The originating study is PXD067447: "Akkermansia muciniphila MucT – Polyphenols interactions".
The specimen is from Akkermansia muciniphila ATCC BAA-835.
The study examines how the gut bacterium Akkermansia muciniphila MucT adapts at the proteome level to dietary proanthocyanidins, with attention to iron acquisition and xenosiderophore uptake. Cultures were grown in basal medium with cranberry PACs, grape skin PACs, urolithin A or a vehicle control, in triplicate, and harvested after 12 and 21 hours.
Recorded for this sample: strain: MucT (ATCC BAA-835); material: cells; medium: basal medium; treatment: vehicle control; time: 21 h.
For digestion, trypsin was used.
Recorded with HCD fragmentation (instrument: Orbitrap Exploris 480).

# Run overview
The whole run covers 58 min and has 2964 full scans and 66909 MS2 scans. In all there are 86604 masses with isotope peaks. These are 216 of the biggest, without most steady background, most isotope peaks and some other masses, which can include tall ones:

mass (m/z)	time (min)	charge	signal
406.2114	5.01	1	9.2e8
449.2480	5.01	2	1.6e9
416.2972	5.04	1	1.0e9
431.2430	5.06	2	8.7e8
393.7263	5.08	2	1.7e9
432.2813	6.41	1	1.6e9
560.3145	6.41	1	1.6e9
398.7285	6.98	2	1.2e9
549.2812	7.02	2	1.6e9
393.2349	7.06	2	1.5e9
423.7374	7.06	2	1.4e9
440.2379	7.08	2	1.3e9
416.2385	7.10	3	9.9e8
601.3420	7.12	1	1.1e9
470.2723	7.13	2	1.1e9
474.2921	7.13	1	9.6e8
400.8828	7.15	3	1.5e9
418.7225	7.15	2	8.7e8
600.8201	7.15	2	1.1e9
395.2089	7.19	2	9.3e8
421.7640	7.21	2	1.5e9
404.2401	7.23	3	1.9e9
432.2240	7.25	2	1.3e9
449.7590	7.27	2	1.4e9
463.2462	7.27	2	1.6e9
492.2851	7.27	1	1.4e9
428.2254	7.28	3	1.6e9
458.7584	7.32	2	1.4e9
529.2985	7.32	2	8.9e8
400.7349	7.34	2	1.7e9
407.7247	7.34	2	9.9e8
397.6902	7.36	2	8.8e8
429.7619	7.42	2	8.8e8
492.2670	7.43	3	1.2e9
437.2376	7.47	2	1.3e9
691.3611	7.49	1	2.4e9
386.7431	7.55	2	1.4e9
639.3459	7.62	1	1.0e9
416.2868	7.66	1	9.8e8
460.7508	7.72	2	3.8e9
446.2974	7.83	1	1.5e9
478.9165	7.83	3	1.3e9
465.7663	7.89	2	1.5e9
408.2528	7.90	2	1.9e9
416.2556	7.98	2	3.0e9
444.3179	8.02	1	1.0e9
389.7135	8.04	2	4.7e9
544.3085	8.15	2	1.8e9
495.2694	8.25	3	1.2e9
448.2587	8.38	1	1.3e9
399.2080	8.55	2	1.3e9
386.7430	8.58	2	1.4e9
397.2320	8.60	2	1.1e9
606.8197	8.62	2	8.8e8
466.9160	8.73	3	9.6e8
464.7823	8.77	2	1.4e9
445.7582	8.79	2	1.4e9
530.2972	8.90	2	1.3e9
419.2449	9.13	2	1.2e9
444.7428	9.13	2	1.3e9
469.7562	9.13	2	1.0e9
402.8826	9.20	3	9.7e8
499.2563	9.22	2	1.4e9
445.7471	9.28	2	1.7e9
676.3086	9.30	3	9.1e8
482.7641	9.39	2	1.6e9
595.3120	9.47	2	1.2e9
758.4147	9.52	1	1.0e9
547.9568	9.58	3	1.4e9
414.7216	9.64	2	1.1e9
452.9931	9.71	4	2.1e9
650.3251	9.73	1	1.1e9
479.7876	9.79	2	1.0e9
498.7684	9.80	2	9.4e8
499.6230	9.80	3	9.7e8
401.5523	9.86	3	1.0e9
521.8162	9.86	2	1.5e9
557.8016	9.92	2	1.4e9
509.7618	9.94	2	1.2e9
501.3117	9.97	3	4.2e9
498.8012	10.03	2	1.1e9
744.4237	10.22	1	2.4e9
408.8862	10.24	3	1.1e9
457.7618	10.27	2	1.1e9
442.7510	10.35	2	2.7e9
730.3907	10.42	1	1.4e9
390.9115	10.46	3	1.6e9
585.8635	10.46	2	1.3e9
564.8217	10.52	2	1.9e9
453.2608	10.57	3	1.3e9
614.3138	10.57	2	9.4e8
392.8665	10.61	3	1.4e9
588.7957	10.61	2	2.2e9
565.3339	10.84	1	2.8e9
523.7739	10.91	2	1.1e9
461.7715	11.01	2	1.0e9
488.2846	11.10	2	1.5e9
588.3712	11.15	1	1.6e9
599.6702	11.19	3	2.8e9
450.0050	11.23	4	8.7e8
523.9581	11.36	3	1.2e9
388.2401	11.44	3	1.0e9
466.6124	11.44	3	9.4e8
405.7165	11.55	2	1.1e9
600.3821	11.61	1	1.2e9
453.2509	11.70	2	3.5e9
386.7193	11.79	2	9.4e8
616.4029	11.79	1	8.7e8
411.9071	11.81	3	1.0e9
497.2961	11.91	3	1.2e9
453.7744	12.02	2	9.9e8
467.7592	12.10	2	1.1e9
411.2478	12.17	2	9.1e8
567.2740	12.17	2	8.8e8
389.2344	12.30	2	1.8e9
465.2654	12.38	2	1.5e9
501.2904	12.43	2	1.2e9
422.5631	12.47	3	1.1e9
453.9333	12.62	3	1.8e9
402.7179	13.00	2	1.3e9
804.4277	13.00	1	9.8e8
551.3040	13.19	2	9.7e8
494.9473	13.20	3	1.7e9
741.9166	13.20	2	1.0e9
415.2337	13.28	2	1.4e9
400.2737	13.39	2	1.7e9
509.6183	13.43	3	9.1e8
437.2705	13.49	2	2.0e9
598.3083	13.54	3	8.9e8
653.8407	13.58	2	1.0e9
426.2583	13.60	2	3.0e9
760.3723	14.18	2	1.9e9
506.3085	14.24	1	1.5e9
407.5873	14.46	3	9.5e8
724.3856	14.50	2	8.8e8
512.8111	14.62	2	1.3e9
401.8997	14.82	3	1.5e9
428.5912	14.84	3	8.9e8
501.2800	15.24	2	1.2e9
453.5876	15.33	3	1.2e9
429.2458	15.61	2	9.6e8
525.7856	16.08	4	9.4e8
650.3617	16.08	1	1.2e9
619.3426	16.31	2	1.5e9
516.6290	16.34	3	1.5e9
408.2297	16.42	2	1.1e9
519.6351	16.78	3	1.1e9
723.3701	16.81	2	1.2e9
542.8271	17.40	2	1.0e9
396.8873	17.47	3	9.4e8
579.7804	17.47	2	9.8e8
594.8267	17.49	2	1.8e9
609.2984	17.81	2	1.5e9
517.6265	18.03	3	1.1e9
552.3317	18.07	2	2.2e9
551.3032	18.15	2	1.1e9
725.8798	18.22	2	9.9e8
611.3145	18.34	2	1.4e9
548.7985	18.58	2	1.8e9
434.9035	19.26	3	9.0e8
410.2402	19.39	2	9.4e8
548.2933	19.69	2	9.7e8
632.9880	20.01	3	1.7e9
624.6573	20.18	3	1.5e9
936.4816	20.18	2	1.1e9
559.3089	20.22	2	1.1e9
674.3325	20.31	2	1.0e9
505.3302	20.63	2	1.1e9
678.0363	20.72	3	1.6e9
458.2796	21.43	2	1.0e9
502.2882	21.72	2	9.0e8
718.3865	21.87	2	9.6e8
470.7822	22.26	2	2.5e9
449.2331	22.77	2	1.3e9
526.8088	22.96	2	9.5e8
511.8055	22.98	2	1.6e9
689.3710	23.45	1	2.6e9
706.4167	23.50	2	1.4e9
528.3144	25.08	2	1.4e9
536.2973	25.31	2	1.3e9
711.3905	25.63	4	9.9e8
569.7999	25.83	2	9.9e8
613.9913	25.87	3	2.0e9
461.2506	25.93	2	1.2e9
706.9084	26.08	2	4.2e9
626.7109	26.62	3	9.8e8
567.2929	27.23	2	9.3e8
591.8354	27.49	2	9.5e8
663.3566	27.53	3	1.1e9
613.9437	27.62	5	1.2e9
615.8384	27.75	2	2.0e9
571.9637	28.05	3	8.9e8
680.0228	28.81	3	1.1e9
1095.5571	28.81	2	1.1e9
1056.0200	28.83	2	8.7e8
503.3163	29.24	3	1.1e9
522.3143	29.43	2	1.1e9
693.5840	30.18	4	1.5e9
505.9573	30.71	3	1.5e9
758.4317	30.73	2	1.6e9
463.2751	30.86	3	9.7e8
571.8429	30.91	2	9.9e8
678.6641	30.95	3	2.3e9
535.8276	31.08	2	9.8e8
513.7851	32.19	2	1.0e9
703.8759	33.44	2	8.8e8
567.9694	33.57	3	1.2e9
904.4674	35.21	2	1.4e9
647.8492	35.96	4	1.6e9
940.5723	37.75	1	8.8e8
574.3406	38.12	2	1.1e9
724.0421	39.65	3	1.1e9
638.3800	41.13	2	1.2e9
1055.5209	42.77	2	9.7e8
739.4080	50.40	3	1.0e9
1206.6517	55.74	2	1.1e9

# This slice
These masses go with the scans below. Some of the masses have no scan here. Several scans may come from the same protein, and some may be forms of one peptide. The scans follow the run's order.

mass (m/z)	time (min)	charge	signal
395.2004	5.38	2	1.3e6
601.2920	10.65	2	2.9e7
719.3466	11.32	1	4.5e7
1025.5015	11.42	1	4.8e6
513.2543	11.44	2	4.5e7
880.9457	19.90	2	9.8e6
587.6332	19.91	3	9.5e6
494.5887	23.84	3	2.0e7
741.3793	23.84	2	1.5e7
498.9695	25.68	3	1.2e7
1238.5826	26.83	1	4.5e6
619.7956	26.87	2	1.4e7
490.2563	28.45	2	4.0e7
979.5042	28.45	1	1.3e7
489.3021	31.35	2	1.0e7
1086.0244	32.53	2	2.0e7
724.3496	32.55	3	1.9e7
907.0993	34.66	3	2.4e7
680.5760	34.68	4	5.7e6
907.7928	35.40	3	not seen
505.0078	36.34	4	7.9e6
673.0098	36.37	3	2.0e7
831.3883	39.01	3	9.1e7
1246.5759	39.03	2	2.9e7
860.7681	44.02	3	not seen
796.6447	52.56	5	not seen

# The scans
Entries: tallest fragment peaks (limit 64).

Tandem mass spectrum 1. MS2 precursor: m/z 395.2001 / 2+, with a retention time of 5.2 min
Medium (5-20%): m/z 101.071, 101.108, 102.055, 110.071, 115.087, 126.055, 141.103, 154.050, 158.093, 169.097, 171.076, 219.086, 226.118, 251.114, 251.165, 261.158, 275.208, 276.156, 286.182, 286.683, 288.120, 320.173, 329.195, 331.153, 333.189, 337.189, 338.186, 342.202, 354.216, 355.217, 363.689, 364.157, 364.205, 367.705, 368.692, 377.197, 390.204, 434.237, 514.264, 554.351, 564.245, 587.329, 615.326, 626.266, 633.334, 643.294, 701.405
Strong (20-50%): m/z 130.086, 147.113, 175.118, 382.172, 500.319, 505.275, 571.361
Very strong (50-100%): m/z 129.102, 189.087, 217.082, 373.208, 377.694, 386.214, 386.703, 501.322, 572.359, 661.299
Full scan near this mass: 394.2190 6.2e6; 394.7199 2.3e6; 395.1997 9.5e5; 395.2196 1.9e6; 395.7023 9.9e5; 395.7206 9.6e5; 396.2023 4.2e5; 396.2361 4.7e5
Hits:
#1 KPC(+71.04)EGGK [highly likely, 90%]
Source protein: Protein serine/threonine phosphatase (Amuc_0797, B2UQ96)
Annotated peaks:
| m/z | ion |
|---|---|
| 147.113 | y1 |
| 261.158 | y3 |
| 390.204 | y4 |
| 564.245 | y5 |
| 661.299 | y6 |
| 331.153 | y6++ |
| 643.294 | b6 |
| 129.102 | y1-H2O |
| 130.086 | y1-NH3 |
| 626.266 | b6-NH3 |
| 101.108 | a1 |
| 102.055 | immonium E |

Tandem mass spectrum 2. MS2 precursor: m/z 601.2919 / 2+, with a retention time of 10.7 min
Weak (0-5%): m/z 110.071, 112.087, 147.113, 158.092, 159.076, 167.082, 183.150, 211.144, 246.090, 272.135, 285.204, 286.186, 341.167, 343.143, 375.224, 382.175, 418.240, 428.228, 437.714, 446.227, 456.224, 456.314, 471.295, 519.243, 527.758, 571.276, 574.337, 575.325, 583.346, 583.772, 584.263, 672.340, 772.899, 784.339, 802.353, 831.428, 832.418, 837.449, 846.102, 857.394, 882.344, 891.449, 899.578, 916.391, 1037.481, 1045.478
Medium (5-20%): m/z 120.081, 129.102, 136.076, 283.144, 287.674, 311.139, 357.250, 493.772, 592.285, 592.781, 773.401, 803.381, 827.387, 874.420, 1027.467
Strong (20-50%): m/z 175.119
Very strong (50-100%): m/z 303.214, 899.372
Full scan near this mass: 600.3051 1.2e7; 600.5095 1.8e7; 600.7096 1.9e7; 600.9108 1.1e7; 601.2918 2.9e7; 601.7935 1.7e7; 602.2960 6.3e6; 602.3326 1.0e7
Hits:
#1 FYAMDRDKR [almost certain, 99%]
Source protein: 2,3-bisphosphoglycerate-independent phosphoglycerate mutase (gpmI, B2UMU5)
Annotated peaks:
| m/z | ion |
|---|---|
| 175.119 | y1 |
| 303.214 | y2 |
| 418.240 | y3 |
| 574.337 | y4 |
| 287.674 | y4++ |
| 891.449 | y7 |
| 446.227 | y7++ |
| 527.758 | y8++ |
| 311.139 | b2 |
| 382.175 | b3 |
| 784.339 | b6 |
| 899.372 | b7 |
| 1027.467 | b8 |
| 158.092 | y1-NH3 |
| 285.204 | y2-H2O |
| 286.186 | y2-NH3 |
| 672.340 | y5-NH3 |
| 803.381 | y6-NH3 |
| 874.420 | y7-NH3 |
| 437.714 | y7-NH3++ |
| 1037.481 | y8-NH3 |
| 519.243 | y8-NH3++ |
| 882.344 | b7-NH3 |
| 283.144 | a2 |
| 592.285 | parent-H2O++ |
| 592.781 | parent-NH3++ |
| 272.135 | internal DR |
| 112.087 | immonium R-NH3 |
| 120.081 | immonium F |
| 136.076 | immonium Y |

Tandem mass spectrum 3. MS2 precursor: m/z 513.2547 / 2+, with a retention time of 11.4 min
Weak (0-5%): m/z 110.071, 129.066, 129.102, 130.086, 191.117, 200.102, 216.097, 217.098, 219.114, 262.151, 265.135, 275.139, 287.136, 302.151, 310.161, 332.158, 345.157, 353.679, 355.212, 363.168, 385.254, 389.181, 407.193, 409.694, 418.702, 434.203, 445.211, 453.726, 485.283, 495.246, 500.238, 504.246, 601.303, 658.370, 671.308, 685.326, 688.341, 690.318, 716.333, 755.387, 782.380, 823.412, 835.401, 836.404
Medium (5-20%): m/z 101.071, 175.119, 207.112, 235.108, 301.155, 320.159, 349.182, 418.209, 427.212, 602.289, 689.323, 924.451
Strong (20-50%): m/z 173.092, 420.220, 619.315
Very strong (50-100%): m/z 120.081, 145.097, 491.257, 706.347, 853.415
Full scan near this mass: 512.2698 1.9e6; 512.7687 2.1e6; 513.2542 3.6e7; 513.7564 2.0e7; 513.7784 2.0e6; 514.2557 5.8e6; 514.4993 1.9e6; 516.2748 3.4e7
Hits:
#1 TAFSQAASSR [almost certain, 99%]
Source protein: 2,3-bisphosphoglycerate-independent phosphoglycerate mutase (gpmI, B2UMU5)
Annotated peaks:
| m/z | ion |
|---|---|
| 175.119 | y1 |
| 262.151 | y2 |
| 349.182 | y3 |
| 420.220 | y4 |
| 491.257 | y5 |
| 619.315 | y6 |
| 310.161 | y6++ |
| 706.347 | y7 |
| 353.679 | y7++ |
| 853.415 | y8 |
| 427.212 | y8++ |
| 924.451 | y9 |
| 173.092 | b2 |
| 320.159 | b3 |
| 407.193 | b4 |
| 332.158 | y3-NH3 |
| 601.303 | y6-H2O |
| 602.289 | y6-NH3 |
| 301.155 | y6-H2O++ |
| 688.341 | y7-H2O |
| 689.323 | y7-NH3 |
| 835.401 | y8-H2O |
| 418.209 | y8-H2O++ |
| 418.702 | y8-NH3++ |
| 453.726 | y9-H2O++ |
| 302.151 | b3-H2O |
| 389.181 | b4-H2O |
| 145.097 | a2 |
| 504.246 | parent-H2O++ |
| 191.117 | internal AF-CO |
| 200.102 | internal QA |
| 207.112 | internal FS-CO |
| 216.097 | internal SQ |
| 217.098 | internal FS-H2O |
| 219.114 | internal AF |
| 235.108 | internal FS |
| 287.136 | internal SQA |
| 345.157 | internal FSQ-H2O |
| 363.168 | internal FSQ |
| 434.203 | internal AFSQ |
| 101.071 | immonium Q |
| 120.081 | immonium F |

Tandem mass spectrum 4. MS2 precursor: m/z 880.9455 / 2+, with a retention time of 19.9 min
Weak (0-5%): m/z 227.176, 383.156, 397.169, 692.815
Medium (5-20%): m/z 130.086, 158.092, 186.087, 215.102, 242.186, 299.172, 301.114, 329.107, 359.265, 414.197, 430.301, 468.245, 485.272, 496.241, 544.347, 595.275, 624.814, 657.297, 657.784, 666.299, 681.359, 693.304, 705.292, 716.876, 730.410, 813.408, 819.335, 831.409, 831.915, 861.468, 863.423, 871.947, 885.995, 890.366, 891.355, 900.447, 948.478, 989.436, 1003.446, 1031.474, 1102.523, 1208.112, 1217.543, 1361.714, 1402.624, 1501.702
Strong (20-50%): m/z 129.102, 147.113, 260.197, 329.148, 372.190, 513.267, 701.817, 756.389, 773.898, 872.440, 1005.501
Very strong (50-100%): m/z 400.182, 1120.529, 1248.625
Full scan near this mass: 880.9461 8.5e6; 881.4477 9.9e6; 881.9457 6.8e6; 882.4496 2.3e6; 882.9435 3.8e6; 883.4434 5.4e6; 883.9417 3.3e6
Hits:
#1 VDNAIKDGSMGENAVLK [almost certain, 99%]
Source protein: 2,3-bisphosphoglycerate-independent phosphoglycerate mutase (gpmI, B2UMU5)
Annotated peaks:
| m/z | ion |
|---|---|
| 147.113 | y1 |
| 260.197 | y2 |
| 359.265 | y3 |
| 430.301 | y4 |
| 544.347 | y5 |
| 730.410 | y7 |
| 948.478 | y9 |
| 1005.501 | y10 |
| 1120.529 | y11 |
| 1248.625 | y12 |
| 624.814 | y12++ |
| 1361.714 | y13 |
| 681.359 | y13++ |
| 716.876 | y14++ |
| 773.898 | y15++ |
| 831.409 | y16++ |
| 215.102 | b2 |
| 329.148 | b3 |
| 400.182 | b4 |
| 513.267 | b5 |
| 756.389 | b7 |
| 813.408 | b8 |
| 900.447 | b9 |
| 1031.474 | b10 |
| 1217.543 | b12 |
| 666.299 | b13++ |
| 1402.624 | b14 |
| 701.817 | b14++ |
| 1501.702 | b15 |
| 129.102 | y1-H2O |
| 130.086 | y1-NH3 |
| 242.186 | y2-H2O |
| 1102.523 | y11-H2O |
| 383.156 | b4-NH3 |
| 496.241 | b5-NH3 |
| 657.297 | b13-H2O++ |
| 657.784 | b13-NH3++ |
| 692.815 | b14-H2O++ |
| 693.304 | b14-NH3++ |
| 372.190 | a4 |
| 485.272 | a5 |
| 871.947 | parent-H2O++ |
| 872.440 | parent-NH3++ |
| 158.092 | internal NA-CO |
| 186.087 | internal NA |
| 299.172 | internal NAI |
| 301.114 | internal DNA |
| 414.197 | internal DNAI |
| 831.915 | y16++ isotope |

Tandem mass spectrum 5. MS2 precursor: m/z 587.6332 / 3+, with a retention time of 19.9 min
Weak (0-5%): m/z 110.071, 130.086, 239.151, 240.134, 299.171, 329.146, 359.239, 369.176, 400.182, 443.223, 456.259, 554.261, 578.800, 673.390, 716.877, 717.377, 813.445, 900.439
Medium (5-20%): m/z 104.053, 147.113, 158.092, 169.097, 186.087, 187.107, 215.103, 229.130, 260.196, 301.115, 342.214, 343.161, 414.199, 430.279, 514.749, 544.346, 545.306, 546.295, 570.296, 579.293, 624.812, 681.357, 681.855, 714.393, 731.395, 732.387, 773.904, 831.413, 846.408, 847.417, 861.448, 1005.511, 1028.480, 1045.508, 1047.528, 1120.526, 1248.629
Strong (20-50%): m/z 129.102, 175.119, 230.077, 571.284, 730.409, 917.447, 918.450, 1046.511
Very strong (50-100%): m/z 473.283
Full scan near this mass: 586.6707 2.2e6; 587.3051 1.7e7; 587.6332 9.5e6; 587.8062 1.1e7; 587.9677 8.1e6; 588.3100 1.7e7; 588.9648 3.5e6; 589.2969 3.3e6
Same neutral mass as scan 4, in a different charge state and at about the same time. The peaks in common include that scan's y10, y11, y12, y12++, y13++, y14++, y15++ and y16++.
Hits:
#1 VDNAIKDGSMGENAVLK [almost certain, 99%]
Source protein: 2,3-bisphosphoglycerate-independent phosphoglycerate mutase (gpmI, B2UMU5)
Annotated peaks:
| m/z | ion |
|---|---|
| 147.113 | y1 |
| 260.196 | y2 |
| 544.346 | y5 |
| 673.390 | y6 |
| 730.409 | y7 |
| 861.448 | y8 |
| 1005.511 | y10 |
| 1120.526 | y11 |
| 1248.629 | y12 |
| 624.812 | y12++ |
| 681.357 | y13++ |
| 716.877 | y14++ |
| 773.904 | y15++ |
| 831.413 | y16++ |
| 215.103 | b2 |
| 329.146 | b3 |
| 400.182 | b4 |
| 900.439 | b9 |
| 129.102 | y1-H2O |
| 130.086 | y1-NH3 |
| 187.107 | a2 |
| 299.171 | internal NAI |
| 301.115 | internal DNA |
| 414.199 | internal DNAI |
| 104.053 | immonium M |
| 681.855 | y13++ isotope |
| 717.377 | y14++ isotope |
Probably co-isolated: KQADWDAALR, 2+, precursor 587.31. Ions: y1 175.119, y3 359.239, y4 430.279, b4 443.223, y5 545.306, y7 846.408, y8 917.447, y9 1045.508

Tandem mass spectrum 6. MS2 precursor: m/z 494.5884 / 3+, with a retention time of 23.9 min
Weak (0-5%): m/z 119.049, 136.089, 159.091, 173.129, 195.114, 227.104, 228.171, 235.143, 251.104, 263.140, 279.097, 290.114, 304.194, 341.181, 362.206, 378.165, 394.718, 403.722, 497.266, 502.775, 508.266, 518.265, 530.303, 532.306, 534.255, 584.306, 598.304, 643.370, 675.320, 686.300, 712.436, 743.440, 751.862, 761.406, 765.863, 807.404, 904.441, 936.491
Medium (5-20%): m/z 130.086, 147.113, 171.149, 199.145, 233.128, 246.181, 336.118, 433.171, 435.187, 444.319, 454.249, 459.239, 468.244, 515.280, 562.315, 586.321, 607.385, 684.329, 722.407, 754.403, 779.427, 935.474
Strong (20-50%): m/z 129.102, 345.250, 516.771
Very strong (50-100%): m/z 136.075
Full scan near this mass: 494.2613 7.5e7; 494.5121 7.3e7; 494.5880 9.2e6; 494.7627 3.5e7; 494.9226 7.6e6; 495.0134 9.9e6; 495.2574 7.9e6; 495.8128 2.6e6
Hits:
#1 DGWGRNPLGPDVAK [highly likely, 90%]
Source protein: 2,3-bisphosphoglycerate-independent phosphoglycerate mutase (gpmI, B2UMU5)
Annotated peaks:
| m/z | ion |
|---|---|
| 147.113 | y1 |
| 586.321 | y6 |
| 562.315 | y11++ |
| 686.300 | b6 |
| 129.102 | y1-H2O |
| 130.086 | y1-NH3 |
| 779.427 | y8-NH3 |
| 159.091 | immonium W |
Probably co-isolated: KGSLEKYEPYGDYVVVK, 4+, precursor 494.26. Ions: y2 246.181, y3 345.250, y4 444.319, b5 515.280, y5 607.385, y6 722.407

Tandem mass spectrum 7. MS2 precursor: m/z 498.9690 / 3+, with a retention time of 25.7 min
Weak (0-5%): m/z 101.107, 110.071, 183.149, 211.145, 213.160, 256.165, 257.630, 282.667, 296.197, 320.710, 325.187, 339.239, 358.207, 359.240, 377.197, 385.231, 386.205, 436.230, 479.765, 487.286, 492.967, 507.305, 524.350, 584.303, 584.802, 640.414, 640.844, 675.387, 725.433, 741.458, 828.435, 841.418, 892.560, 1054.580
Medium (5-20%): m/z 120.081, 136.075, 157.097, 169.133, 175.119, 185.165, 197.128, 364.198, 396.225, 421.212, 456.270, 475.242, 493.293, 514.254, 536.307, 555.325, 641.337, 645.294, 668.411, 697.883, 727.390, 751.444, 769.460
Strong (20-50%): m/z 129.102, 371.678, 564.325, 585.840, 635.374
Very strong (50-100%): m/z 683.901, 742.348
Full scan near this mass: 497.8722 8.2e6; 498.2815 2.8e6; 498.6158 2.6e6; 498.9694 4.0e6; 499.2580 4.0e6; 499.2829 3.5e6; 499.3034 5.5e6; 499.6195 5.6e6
Hits:
#1 KPVVLVIRDGWGR [almost certain, 99%]
Source protein: 2,3-bisphosphoglycerate-independent phosphoglycerate mutase (gpmI, B2UMU5)
Annotated peaks:
| m/z | ion |
|---|---|
| 175.119 | y1 |
| 475.242 | y4 |
| 479.765 | y8++ |
| 536.307 | y9++ |
| 585.840 | y10++ |
| 635.374 | y11++ |
| 683.901 | y12++ |
| 456.270 | y12+++ |
| 1054.580 | y9-NH3 |
| 675.387 | y12-NH3++ |
| 101.107 | a1 |
| 492.967 | parent-H2O+++ |
| 493.293 | parent-NH3+++ |
| 296.197 | internal PVV |

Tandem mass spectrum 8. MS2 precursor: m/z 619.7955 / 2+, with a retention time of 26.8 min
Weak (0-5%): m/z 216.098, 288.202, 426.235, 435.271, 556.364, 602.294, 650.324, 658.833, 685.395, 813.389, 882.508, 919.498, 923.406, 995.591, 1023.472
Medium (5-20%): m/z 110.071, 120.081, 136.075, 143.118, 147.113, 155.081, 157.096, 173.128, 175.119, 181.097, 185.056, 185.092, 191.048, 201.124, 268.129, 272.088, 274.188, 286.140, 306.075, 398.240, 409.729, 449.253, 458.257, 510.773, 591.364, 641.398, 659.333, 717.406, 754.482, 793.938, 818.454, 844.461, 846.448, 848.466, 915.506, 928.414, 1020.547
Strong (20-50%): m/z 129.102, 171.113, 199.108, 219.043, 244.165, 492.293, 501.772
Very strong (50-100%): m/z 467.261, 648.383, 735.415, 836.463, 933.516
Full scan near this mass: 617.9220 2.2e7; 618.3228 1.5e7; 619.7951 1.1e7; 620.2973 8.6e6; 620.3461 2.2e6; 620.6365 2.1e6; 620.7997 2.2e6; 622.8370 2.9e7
Hits:
#1 DCSPTSGVGFIR [almost certain, 99%]
Source protein: 2,3-bisphosphoglycerate-independent phosphoglycerate mutase (gpmI, B2UMU5)
Annotated peaks:
| m/z | ion |
|---|---|
| 175.119 | y1 |
| 288.202 | y2 |
| 435.271 | y3 |
| 492.293 | y4 |
| 591.364 | y5 |
| 648.383 | y6 |
| 735.415 | y7 |
| 836.463 | y8 |
| 933.516 | y9 |
| 467.261 | y9++ |
| 1020.547 | y10 |
| 510.773 | y10++ |
| 219.043 | b2 |
| 306.075 | b3 |
| 717.406 | y7-H2O |
| 818.454 | y8-H2O |
| 409.729 | y8-H2O++ |
| 915.506 | y9-H2O |
| 458.257 | y9-H2O++ |
| 501.772 | y10-H2O++ |
| 191.048 | a2 |
| 129.102 | internal GV-CO |
| 157.096 | internal GV |
| 171.113 | internal PT-CO |
| 181.097 | internal PT-H2O |
| 185.092 | internal SP |
| 199.108 | internal PT |
| 268.129 | internal SPT-H2O |
| 286.140 | internal SPT |
| 120.081 | immonium F |

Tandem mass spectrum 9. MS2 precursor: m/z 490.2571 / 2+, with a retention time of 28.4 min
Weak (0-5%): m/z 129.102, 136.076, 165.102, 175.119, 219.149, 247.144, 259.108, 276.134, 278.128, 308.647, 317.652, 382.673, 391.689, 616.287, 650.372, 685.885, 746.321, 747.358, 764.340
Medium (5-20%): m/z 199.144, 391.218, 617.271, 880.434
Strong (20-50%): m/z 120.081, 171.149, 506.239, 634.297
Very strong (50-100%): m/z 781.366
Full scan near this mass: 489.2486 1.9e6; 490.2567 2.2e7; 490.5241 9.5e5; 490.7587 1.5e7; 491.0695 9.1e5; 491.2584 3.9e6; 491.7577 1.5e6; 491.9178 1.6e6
Hits:
#1 VVFQDLCR [almost certain, 99%]
Source protein: 2,3-bisphosphoglycerate-independent phosphoglycerate mutase (gpmI, B2UMU5)
Annotated peaks:
| m/z | ion |
|---|---|
| 175.119 | y1 |
| 278.128 | y2 |
| 506.239 | y4 |
| 634.297 | y5 |
| 317.652 | y5++ |
| 781.366 | y6 |
| 880.434 | y7 |
| 199.144 | b2 |
| 616.287 | y5-H2O |
| 617.271 | y5-NH3 |
| 308.647 | y5-H2O++ |
| 764.340 | y6-NH3 |
| 382.673 | y6-NH3++ |
| 171.149 | a2 |
| 219.149 | internal VF-CO |
| 247.144 | internal VF |
| 276.134 | internal FQ |
| 120.081 | immonium F |

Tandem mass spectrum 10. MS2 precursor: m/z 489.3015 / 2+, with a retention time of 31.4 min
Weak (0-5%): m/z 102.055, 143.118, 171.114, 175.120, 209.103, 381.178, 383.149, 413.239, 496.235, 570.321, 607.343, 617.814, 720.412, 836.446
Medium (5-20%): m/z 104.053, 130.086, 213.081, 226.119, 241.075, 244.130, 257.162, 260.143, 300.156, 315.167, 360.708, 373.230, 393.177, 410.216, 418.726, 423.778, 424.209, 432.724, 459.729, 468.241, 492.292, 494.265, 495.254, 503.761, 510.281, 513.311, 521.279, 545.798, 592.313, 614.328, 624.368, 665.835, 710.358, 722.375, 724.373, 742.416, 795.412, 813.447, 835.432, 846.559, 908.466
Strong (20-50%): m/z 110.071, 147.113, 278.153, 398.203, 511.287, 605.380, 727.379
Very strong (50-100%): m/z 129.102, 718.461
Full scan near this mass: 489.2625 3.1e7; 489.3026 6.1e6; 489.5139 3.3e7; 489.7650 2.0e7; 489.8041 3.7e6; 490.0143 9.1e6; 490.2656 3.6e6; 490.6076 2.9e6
Hits:
#1 MKLLGIFR [almost certain, 99%]
Source protein: DUF218 domain-containing protein (CXT95_03270, A0AAX0WL08)
Annotated peaks:
| m/z | ion |
|---|---|
| 175.120 | y1 |
| 492.292 | y4 |
| 605.380 | y5 |
| 718.461 | y6 |
| 846.559 | y7 |
| 423.778 | y7++ |
| 260.143 | b2 |
| 373.230 | b3 |
| 104.053 | immonium M |

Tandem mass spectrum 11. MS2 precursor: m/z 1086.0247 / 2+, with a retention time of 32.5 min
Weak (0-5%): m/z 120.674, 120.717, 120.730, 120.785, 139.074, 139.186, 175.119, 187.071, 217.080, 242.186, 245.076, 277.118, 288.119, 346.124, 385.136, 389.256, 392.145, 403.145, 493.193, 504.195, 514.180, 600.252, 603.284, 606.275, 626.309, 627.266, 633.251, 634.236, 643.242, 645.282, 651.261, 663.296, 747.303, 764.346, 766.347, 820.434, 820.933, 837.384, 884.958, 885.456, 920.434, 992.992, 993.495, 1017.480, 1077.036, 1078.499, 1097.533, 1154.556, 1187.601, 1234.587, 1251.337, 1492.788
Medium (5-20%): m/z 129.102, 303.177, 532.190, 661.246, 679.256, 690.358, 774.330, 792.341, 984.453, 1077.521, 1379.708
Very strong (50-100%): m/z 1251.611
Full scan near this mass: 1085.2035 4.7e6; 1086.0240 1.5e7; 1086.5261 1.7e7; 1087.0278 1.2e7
Hits:
#1 GETDEFLKPGIFAYGNEQR [almost certain, 99%]
Source protein: 2,3-bisphosphoglycerate-independent phosphoglycerate mutase (gpmI, B2UMU5)
Annotated peaks:
| m/z | ion |
|---|---|
| 175.119 | y1 |
| 303.177 | y2 |
| 603.284 | y5 |
| 766.347 | y6 |
| 837.384 | y7 |
| 984.453 | y8 |
| 1097.533 | y9 |
| 1154.556 | y10 |
| 1251.611 | y11 |
| 626.309 | y11++ |
| 1379.708 | y12 |
| 690.358 | y12++ |
| 1492.788 | y13 |
| 820.434 | y14++ |
| 884.958 | y15++ |
| 992.992 | y17++ |
| 187.071 | b2 |
| 288.119 | b3 |
| 403.145 | b4 |
| 532.190 | b5 |
| 679.256 | b6 |
| 792.341 | b7 |
| 920.434 | b8 |
| 1017.480 | b9 |
| 1187.601 | b11 |
| 1234.587 | y11-NH3 |
| 385.136 | b4-H2O |
| 514.180 | b5-H2O |
| 661.246 | b6-H2O |
| 774.330 | b7-H2O |
| 504.195 | a5 |
| 651.261 | a6 |
| 764.346 | a7 |
| 217.080 | internal TD |
| 242.186 | internal LK |
| 245.076 | internal DE |
| 277.118 | internal EF |
| 346.124 | internal ETD |
| 389.256 | internal FLK |
| 392.145 | internal DEF |
| 493.193 | internal TDEF |
| 820.933 | y14++ isotope |
| 885.456 | y15++ isotope |
| 993.495 | y17++ isotope |

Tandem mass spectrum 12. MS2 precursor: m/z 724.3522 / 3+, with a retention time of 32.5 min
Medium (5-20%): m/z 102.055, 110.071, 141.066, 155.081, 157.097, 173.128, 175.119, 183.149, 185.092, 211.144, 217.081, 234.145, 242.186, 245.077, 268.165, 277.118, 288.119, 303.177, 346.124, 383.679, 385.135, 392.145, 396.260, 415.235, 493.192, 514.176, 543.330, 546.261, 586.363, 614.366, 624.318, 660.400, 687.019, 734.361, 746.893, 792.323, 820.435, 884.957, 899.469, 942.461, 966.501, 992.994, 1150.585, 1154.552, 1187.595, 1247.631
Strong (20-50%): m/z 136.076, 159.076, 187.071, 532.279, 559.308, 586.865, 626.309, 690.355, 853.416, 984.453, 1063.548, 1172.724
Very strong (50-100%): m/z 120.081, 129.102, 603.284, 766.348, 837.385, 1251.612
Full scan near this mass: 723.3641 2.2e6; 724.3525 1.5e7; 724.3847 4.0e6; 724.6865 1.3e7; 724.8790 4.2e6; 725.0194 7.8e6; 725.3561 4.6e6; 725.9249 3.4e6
Same neutral mass as scan 11, in a different charge state and at about the same time. The peaks in common include that scan's y8, y10, y11, y11++, y12++, y14++, y15++ and y17++.
Hits:
#1 GETDEFLKPGIFAYGNEQR [almost certain, 99%]
Source protein: 2,3-bisphosphoglycerate-independent phosphoglycerate mutase (gpmI, B2UMU5)
Annotated peaks:
| m/z | ion |
|---|---|
| 175.119 | y1 |
| 303.177 | y2 |
| 546.261 | y4 |
| 603.284 | y5 |
| 766.348 | y6 |
| 383.679 | y6++ |
| 837.385 | y7 |
| 984.453 | y8 |
| 1154.552 | y10 |
| 1251.612 | y11 |
| 626.309 | y11++ |
| 690.355 | y12++ |
| 746.893 | y13++ |
| 820.435 | y14++ |
| 884.957 | y15++ |
| 942.461 | y16++ |
| 992.994 | y17++ |
| 187.071 | b2 |
| 288.119 | b3 |
| 1187.595 | b11 |
| 385.135 | b4-H2O |
| 514.176 | b5-H2O |
| 159.076 | a2 |
| 155.081 | internal PG |
| 217.081 | internal TD |
| 242.186 | internal LK |
| 245.077 | internal DE |
| 268.165 | internal PGI |
| 277.118 | internal EF |
| 346.124 | internal ETD |
| 392.145 | internal DEF |
| 396.260 | internal LKPG |
| 415.235 | internal PGIF |
| 493.192 | internal TDEF |
| 102.055 | immonium E |
| 120.081 | immonium F |
| 136.076 | immonium Y |

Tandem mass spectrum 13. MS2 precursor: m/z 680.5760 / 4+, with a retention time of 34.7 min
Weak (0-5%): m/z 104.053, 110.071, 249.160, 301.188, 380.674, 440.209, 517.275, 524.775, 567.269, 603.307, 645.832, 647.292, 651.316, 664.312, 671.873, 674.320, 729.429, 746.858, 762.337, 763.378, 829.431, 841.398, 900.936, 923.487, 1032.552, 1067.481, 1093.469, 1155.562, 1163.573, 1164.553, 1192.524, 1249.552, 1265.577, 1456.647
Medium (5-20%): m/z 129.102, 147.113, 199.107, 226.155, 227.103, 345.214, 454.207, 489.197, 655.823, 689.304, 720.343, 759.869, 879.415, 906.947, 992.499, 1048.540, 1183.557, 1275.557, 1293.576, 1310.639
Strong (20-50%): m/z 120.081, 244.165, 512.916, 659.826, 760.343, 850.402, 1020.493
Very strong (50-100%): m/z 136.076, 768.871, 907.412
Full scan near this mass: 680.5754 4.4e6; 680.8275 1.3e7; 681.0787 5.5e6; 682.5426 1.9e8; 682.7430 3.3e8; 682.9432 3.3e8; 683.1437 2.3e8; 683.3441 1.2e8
Hits:
#1 ARQMSDAFLYPEFDGFDREVTPK [almost certain, 99%]
Source protein: 2,3-bisphosphoglycerate-independent phosphoglycerate mutase (gpmI, B2UMU5)
Annotated peaks:
| m/z | ion |
|---|---|
| 147.113 | y1 |
| 244.165 | y2 |
| 345.214 | y3 |
| 729.429 | y6 |
| 1048.540 | y9 |
| 524.775 | y9++ |
| 1163.573 | y10 |
| 1310.639 | y11 |
| 655.823 | y11++ |
| 720.343 | y12++ |
| 768.871 | y13++ |
| 512.916 | y13+++ |
| 850.402 | y14++ |
| 567.269 | y14+++ |
| 906.947 | y15++ |
| 689.304 | b6 |
| 760.343 | b7 |
| 380.674 | b7++ |
| 907.412 | b8 |
| 454.207 | b8++ |
| 1020.493 | b9 |
| 1183.557 | b10 |
| 129.102 | y1-H2O |
| 226.155 | y2-H2O |
| 759.869 | y13-H2O++ |
| 841.398 | y14-H2O++ |
| 879.415 | a8 |
| 992.499 | a9 |
| 1155.562 | a10 |
| 199.107 | internal TP |
| 227.103 | internal PE |
| 489.197 | internal PEFD |
| 104.053 | immonium M |
| 120.081 | immonium F |
| 136.076 | immonium Y |

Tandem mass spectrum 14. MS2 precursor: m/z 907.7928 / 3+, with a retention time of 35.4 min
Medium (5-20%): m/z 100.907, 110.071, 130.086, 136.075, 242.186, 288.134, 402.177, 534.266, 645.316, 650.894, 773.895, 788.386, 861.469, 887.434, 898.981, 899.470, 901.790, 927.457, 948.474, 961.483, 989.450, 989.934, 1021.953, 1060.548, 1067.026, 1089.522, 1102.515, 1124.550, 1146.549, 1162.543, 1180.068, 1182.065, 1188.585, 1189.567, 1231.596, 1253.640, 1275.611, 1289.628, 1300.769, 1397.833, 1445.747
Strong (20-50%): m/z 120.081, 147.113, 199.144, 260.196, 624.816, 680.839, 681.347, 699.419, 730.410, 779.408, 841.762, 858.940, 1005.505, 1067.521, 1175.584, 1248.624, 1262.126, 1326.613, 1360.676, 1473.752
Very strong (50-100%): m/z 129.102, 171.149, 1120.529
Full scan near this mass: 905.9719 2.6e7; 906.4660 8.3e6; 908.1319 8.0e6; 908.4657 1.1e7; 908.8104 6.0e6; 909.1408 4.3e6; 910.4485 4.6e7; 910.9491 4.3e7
Against scan 5, this peptide measures about 960.48 Da heavier. The peaks in common include that scan's y2, y7, y10, y11, y12, y12++, y13++ and y15++. Shifted by that mass: that scan's b2 to 1175.584 (b10 here), b3 to 1289.628 (b11 here), b4 to 1360.676 (b12 here).
Hits:
#1 VVFQDLCRVDNAIKDGSMGENAVLK [almost certain, 99%]
Source protein: 2,3-bisphosphoglycerate-independent phosphoglycerate mutase (gpmI, B2UMU5)
Annotated peaks:
| m/z | ion |
|---|---|
| 147.113 | y1 |
| 260.196 | y2 |
| 730.410 | y7 |
| 948.474 | y9 |
| 1005.505 | y10 |
| 1120.529 | y11 |
| 1248.624 | y12 |
| 624.816 | y12++ |
| 681.347 | y13++ |
| 773.895 | y15++ |
| 1067.026 | y20++ |
| 1124.550 | y21++ |
| 1188.585 | y22++ |
| 1262.126 | y23++ |
| 199.144 | b2 |
| 961.483 | b8 |
| 1060.548 | b9 |
| 1175.584 | b10 |
| 1289.628 | b11 |
| 645.316 | b11++ |
| 1360.676 | b12 |
| 680.839 | b12++ |
| 1473.752 | b13 |
| 858.940 | b15++ |
| 1089.522 | b20++ |
| 1146.549 | b21++ |
| 1182.065 | b22++ |
| 1231.596 | b23++ |
| 129.102 | y1-H2O |
| 130.086 | y1-NH3 |
| 242.186 | y2-H2O |
| 1102.515 | y11-H2O |
| 1180.068 | y22-NH3++ |
| 171.149 | a2 |
| 1445.747 | a13 |
| 901.790 | parent-H2O+++ |
| 120.081 | immonium F |
Probably co-isolated: YRVDGALYEMQPPPVHLSVPVISR, 3+, precursor 908.48. Ions: b4 534.266, b9 1067.521, y12 1300.769, b11 1326.613, y13 1397.833

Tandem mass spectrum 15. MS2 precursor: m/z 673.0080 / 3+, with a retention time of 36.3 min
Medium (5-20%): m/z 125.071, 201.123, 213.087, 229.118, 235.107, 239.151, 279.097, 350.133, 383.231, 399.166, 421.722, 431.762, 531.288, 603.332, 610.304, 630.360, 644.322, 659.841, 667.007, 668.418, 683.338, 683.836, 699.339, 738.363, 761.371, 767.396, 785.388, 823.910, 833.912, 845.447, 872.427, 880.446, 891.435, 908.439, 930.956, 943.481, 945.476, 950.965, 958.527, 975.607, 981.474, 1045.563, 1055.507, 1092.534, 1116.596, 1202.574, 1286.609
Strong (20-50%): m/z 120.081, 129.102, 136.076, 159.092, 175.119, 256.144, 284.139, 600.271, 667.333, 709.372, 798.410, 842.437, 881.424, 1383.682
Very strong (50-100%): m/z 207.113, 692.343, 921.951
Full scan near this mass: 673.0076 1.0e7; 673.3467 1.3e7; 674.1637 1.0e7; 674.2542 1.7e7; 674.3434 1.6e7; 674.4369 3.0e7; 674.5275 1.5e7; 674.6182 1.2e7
Hits:
#1 VRDNDVVFFFNFRADR [almost certain, 99%]
Source protein: 2,3-bisphosphoglycerate-independent phosphoglycerate mutase (gpmI, B2UMU5)
Annotated peaks:
| m/z | ion |
|---|---|
| 175.119 | y1 |
| 610.304 | y9++ |
| 659.841 | y10++ |
| 709.372 | y11++ |
| 823.910 | y13++ |
| 881.424 | y14++ |
| 600.271 | b5 |
| 699.339 | b6 |
| 798.410 | b7 |
| 945.476 | b8 |
| 1092.534 | b9 |
| 921.951 | b15++ |
| 761.371 | y6-NH3 |
| 908.439 | y7-NH3 |
| 1055.507 | y8-NH3 |
| 1202.574 | y9-NH3 |
| 872.427 | y14-H2O++ |
| 950.965 | y15-NH3++ |
| 239.151 | b2-NH3 |
| 120.081 | b2-NH3++ |
| 667.007 | parent-H2O+++ |
| 667.333 | parent-NH3+++ |

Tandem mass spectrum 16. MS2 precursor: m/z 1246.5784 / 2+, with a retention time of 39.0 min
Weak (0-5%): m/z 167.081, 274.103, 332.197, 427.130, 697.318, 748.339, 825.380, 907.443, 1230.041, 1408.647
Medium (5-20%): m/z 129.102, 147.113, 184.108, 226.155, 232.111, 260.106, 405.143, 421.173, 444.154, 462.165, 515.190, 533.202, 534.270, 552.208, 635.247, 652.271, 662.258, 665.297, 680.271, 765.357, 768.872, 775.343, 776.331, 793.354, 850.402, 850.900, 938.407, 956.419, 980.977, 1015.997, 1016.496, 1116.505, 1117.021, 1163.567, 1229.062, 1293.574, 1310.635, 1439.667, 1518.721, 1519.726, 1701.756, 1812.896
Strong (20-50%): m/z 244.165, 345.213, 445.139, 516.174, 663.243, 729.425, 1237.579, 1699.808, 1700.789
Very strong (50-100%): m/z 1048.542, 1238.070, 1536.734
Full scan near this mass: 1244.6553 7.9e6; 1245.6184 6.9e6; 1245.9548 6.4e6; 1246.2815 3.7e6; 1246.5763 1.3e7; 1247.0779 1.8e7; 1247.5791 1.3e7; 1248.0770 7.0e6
Against scan 13, the neutral mass is about 227.13 Da lighter. The peaks in common include that scan's y2, y3, y6, y9, y10, y11, y13++ and y14++. Shifted by that mass: scan 13's b6 to 462.165 (b4 here), b7 to 533.202 (b5 here), b8 to 680.271 (b6 here), b9 to 793.354 (b7 here), b10 to 956.419 (b8 here).
Hits:
#1 QMSDAFLYPEFDGFDREVTPK [almost certain, 99%]
Source protein: 2,3-bisphosphoglycerate-independent phosphoglycerate mutase (gpmI, B2UMU5)
Annotated peaks:
| m/z | ion |
|---|---|
| 147.113 | y1 |
| 244.165 | y2 |
| 345.213 | y3 |
| 729.425 | y6 |
| 1048.542 | y9 |
| 1163.567 | y10 |
| 1310.635 | y11 |
| 1439.667 | y12 |
| 1536.734 | y13 |
| 768.872 | y13++ |
| 1699.808 | y14 |
| 850.402 | y14++ |
| 1015.997 | y17++ |
| 1117.021 | y19++ |
| 260.106 | b2 |
| 462.165 | b4 |
| 533.202 | b5 |
| 680.271 | b6 |
| 793.354 | b7 |
| 956.419 | b8 |
| 129.102 | y1-H2O |
| 226.155 | y2-H2O |
| 1518.721 | y13-H2O |
| 444.154 | b4-H2O |
| 445.139 | b4-NH3 |
| 515.190 | b5-H2O |
| 516.174 | b5-NH3 |
| 662.258 | b6-H2O |
| 663.243 | b6-NH3 |
| 775.343 | b7-H2O |
| 776.331 | b7-NH3 |
| 938.407 | b8-H2O |
| 232.111 | a2 |
| 652.271 | a6 |
| 765.357 | a7 |
| 1237.579 | parent-H2O++ |
| 1238.070 | parent-NH3++ |
| 274.103 | internal SDA |
| 332.197 | internal AFL |
| 405.143 | internal MSDA |
| 421.173 | internal SDAF |
| 850.900 | y14++ isotope |
| 1016.496 | y17++ isotope |
| 1519.726 | y13-H2O isotope |

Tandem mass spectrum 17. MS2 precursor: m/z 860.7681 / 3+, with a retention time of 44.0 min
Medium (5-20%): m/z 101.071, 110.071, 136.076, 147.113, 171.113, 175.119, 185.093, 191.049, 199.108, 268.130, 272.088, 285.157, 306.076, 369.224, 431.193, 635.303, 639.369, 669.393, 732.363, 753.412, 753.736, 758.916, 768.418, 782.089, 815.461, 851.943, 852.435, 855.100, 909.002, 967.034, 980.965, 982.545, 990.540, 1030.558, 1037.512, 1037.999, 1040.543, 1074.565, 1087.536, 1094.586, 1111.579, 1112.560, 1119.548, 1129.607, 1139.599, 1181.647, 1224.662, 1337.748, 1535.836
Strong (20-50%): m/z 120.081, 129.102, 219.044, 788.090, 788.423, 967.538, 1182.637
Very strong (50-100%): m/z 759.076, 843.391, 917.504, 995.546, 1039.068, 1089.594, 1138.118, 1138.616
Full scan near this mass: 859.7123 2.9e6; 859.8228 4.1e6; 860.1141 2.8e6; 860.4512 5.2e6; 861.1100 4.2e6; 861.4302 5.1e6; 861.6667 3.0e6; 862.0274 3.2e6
Relative to scan 8, the neutral mass is about 1341.71 Da heavier. Recurring here: scan 8's b2 and b3. Moved by the same mass, divided by the ion's charge: that scan's y9++ to 1138.118 (y21++ here), y10++ to 1181.647 (y22++ here).
Hits:
#1 DCSPTSGVGFIRQLEEAVRPYGAK [highly likely, 90%]
Source protein: 2,3-bisphosphoglycerate-independent phosphoglycerate mutase (gpmI, B2UMU5)
Annotated peaks:
| m/z | ion |
|---|---|
| 147.113 | y1 |
| 990.540 | y9 |
| 758.916 | y13++ |
| 815.461 | y14++ |
| 917.504 | y16++ |
| 967.034 | y17++ |
| 995.546 | y18++ |
| 1039.068 | y19++ |
| 1089.594 | y20++ |
| 1138.118 | y21++ |
| 759.076 | y21+++ |
| 1181.647 | y22++ |
| 788.090 | y22+++ |
| 219.044 | b2 |
| 306.076 | b3 |
| 129.102 | y1-H2O |
| 909.002 | y16-NH3++ |
| 1030.558 | y19-NH3++ |
| 1129.607 | y21-NH3++ |
| 191.049 | a2 |
| 855.100 | parent-NH3+++ |
| 101.071 | immonium Q |
| 120.081 | immonium F |
| 136.076 | immonium Y |
| 788.423 | y22+++ isotope |
| 967.538 | y17++ isotope |
| 1138.616 | y21++ isotope |

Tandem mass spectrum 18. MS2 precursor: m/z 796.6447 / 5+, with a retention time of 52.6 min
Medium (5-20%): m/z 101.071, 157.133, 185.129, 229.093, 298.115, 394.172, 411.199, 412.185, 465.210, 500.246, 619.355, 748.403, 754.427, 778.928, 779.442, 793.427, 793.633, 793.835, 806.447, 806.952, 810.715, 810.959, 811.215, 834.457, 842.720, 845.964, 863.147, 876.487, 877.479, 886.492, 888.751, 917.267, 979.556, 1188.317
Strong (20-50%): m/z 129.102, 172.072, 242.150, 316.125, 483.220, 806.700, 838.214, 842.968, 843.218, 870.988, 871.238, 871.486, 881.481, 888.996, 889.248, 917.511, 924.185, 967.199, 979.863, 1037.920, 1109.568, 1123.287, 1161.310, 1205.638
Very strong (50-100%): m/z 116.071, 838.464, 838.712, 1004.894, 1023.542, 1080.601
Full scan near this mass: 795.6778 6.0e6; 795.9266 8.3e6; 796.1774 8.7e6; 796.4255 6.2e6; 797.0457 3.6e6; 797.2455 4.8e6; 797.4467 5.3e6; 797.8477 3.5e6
Hits: not identified

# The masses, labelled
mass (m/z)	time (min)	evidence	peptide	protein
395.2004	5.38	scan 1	KPC(+71.04)EGGK	Protein serine/threonine phosphatase (B2UQ96)
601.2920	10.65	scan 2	FYAMDRDKR	gpmI
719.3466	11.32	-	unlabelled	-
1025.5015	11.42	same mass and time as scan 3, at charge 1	TAFSQAASSR	gpmI
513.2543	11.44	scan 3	TAFSQAASSR	gpmI
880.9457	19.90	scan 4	VDNAIKDGSMGENAVLK	gpmI
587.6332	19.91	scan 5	VDNAIKDGSMGENAVLK	gpmI
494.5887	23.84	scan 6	DGWGRNPLGPDVAK	gpmI
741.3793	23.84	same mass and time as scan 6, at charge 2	DGWGRNPLGPDVAK	gpmI
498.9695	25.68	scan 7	KPVVLVIRDGWGR	gpmI
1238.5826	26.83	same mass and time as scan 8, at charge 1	DCSPTSGVGFIR	gpmI
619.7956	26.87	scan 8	DCSPTSGVGFIR	gpmI
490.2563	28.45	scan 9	VVFQDLCR	gpmI
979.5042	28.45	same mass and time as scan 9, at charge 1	VVFQDLCR	gpmI
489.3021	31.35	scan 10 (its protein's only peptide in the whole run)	MKLLGIFR	DUF218 domain-containing protein (A0AAX0WL08) (rests on one peptide)
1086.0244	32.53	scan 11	GETDEFLKPGIFAYGNEQR	gpmI
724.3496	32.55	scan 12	GETDEFLKPGIFAYGNEQR	gpmI
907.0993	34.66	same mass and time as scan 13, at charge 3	ARQMSDAFLYPEFDGFDREVTPK	gpmI
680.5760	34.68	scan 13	ARQMSDAFLYPEFDGFDREVTPK	gpmI
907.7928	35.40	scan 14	VVFQDLCRVDNAIKDGSMGENAVLK	gpmI
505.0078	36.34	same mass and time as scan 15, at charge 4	VRDNDVVFFFNFRADR	gpmI
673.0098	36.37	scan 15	VRDNDVVFFFNFRADR	gpmI
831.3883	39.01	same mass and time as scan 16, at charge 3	QMSDAFLYPEFDGFDREVTPK	gpmI
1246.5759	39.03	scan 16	QMSDAFLYPEFDGFDREVTPK	gpmI
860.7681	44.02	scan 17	DCSPTSGVGFIRQLEEAVRPYGAK	gpmI
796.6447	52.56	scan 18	unlabelled	-

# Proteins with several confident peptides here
- Scans 2, 3, 4, 5, 6, 7, 8, 9, 11, 12, 13, 14, 15, 16 and 17: 13 peptides of 2,3-bisphosphoglycerate-independent phosphoglycerate mutase (gpmI, B2UMU5). These scans cover residues 5-26, 81-115, 159-182, 190-198 and 232-289 of its 514 residues.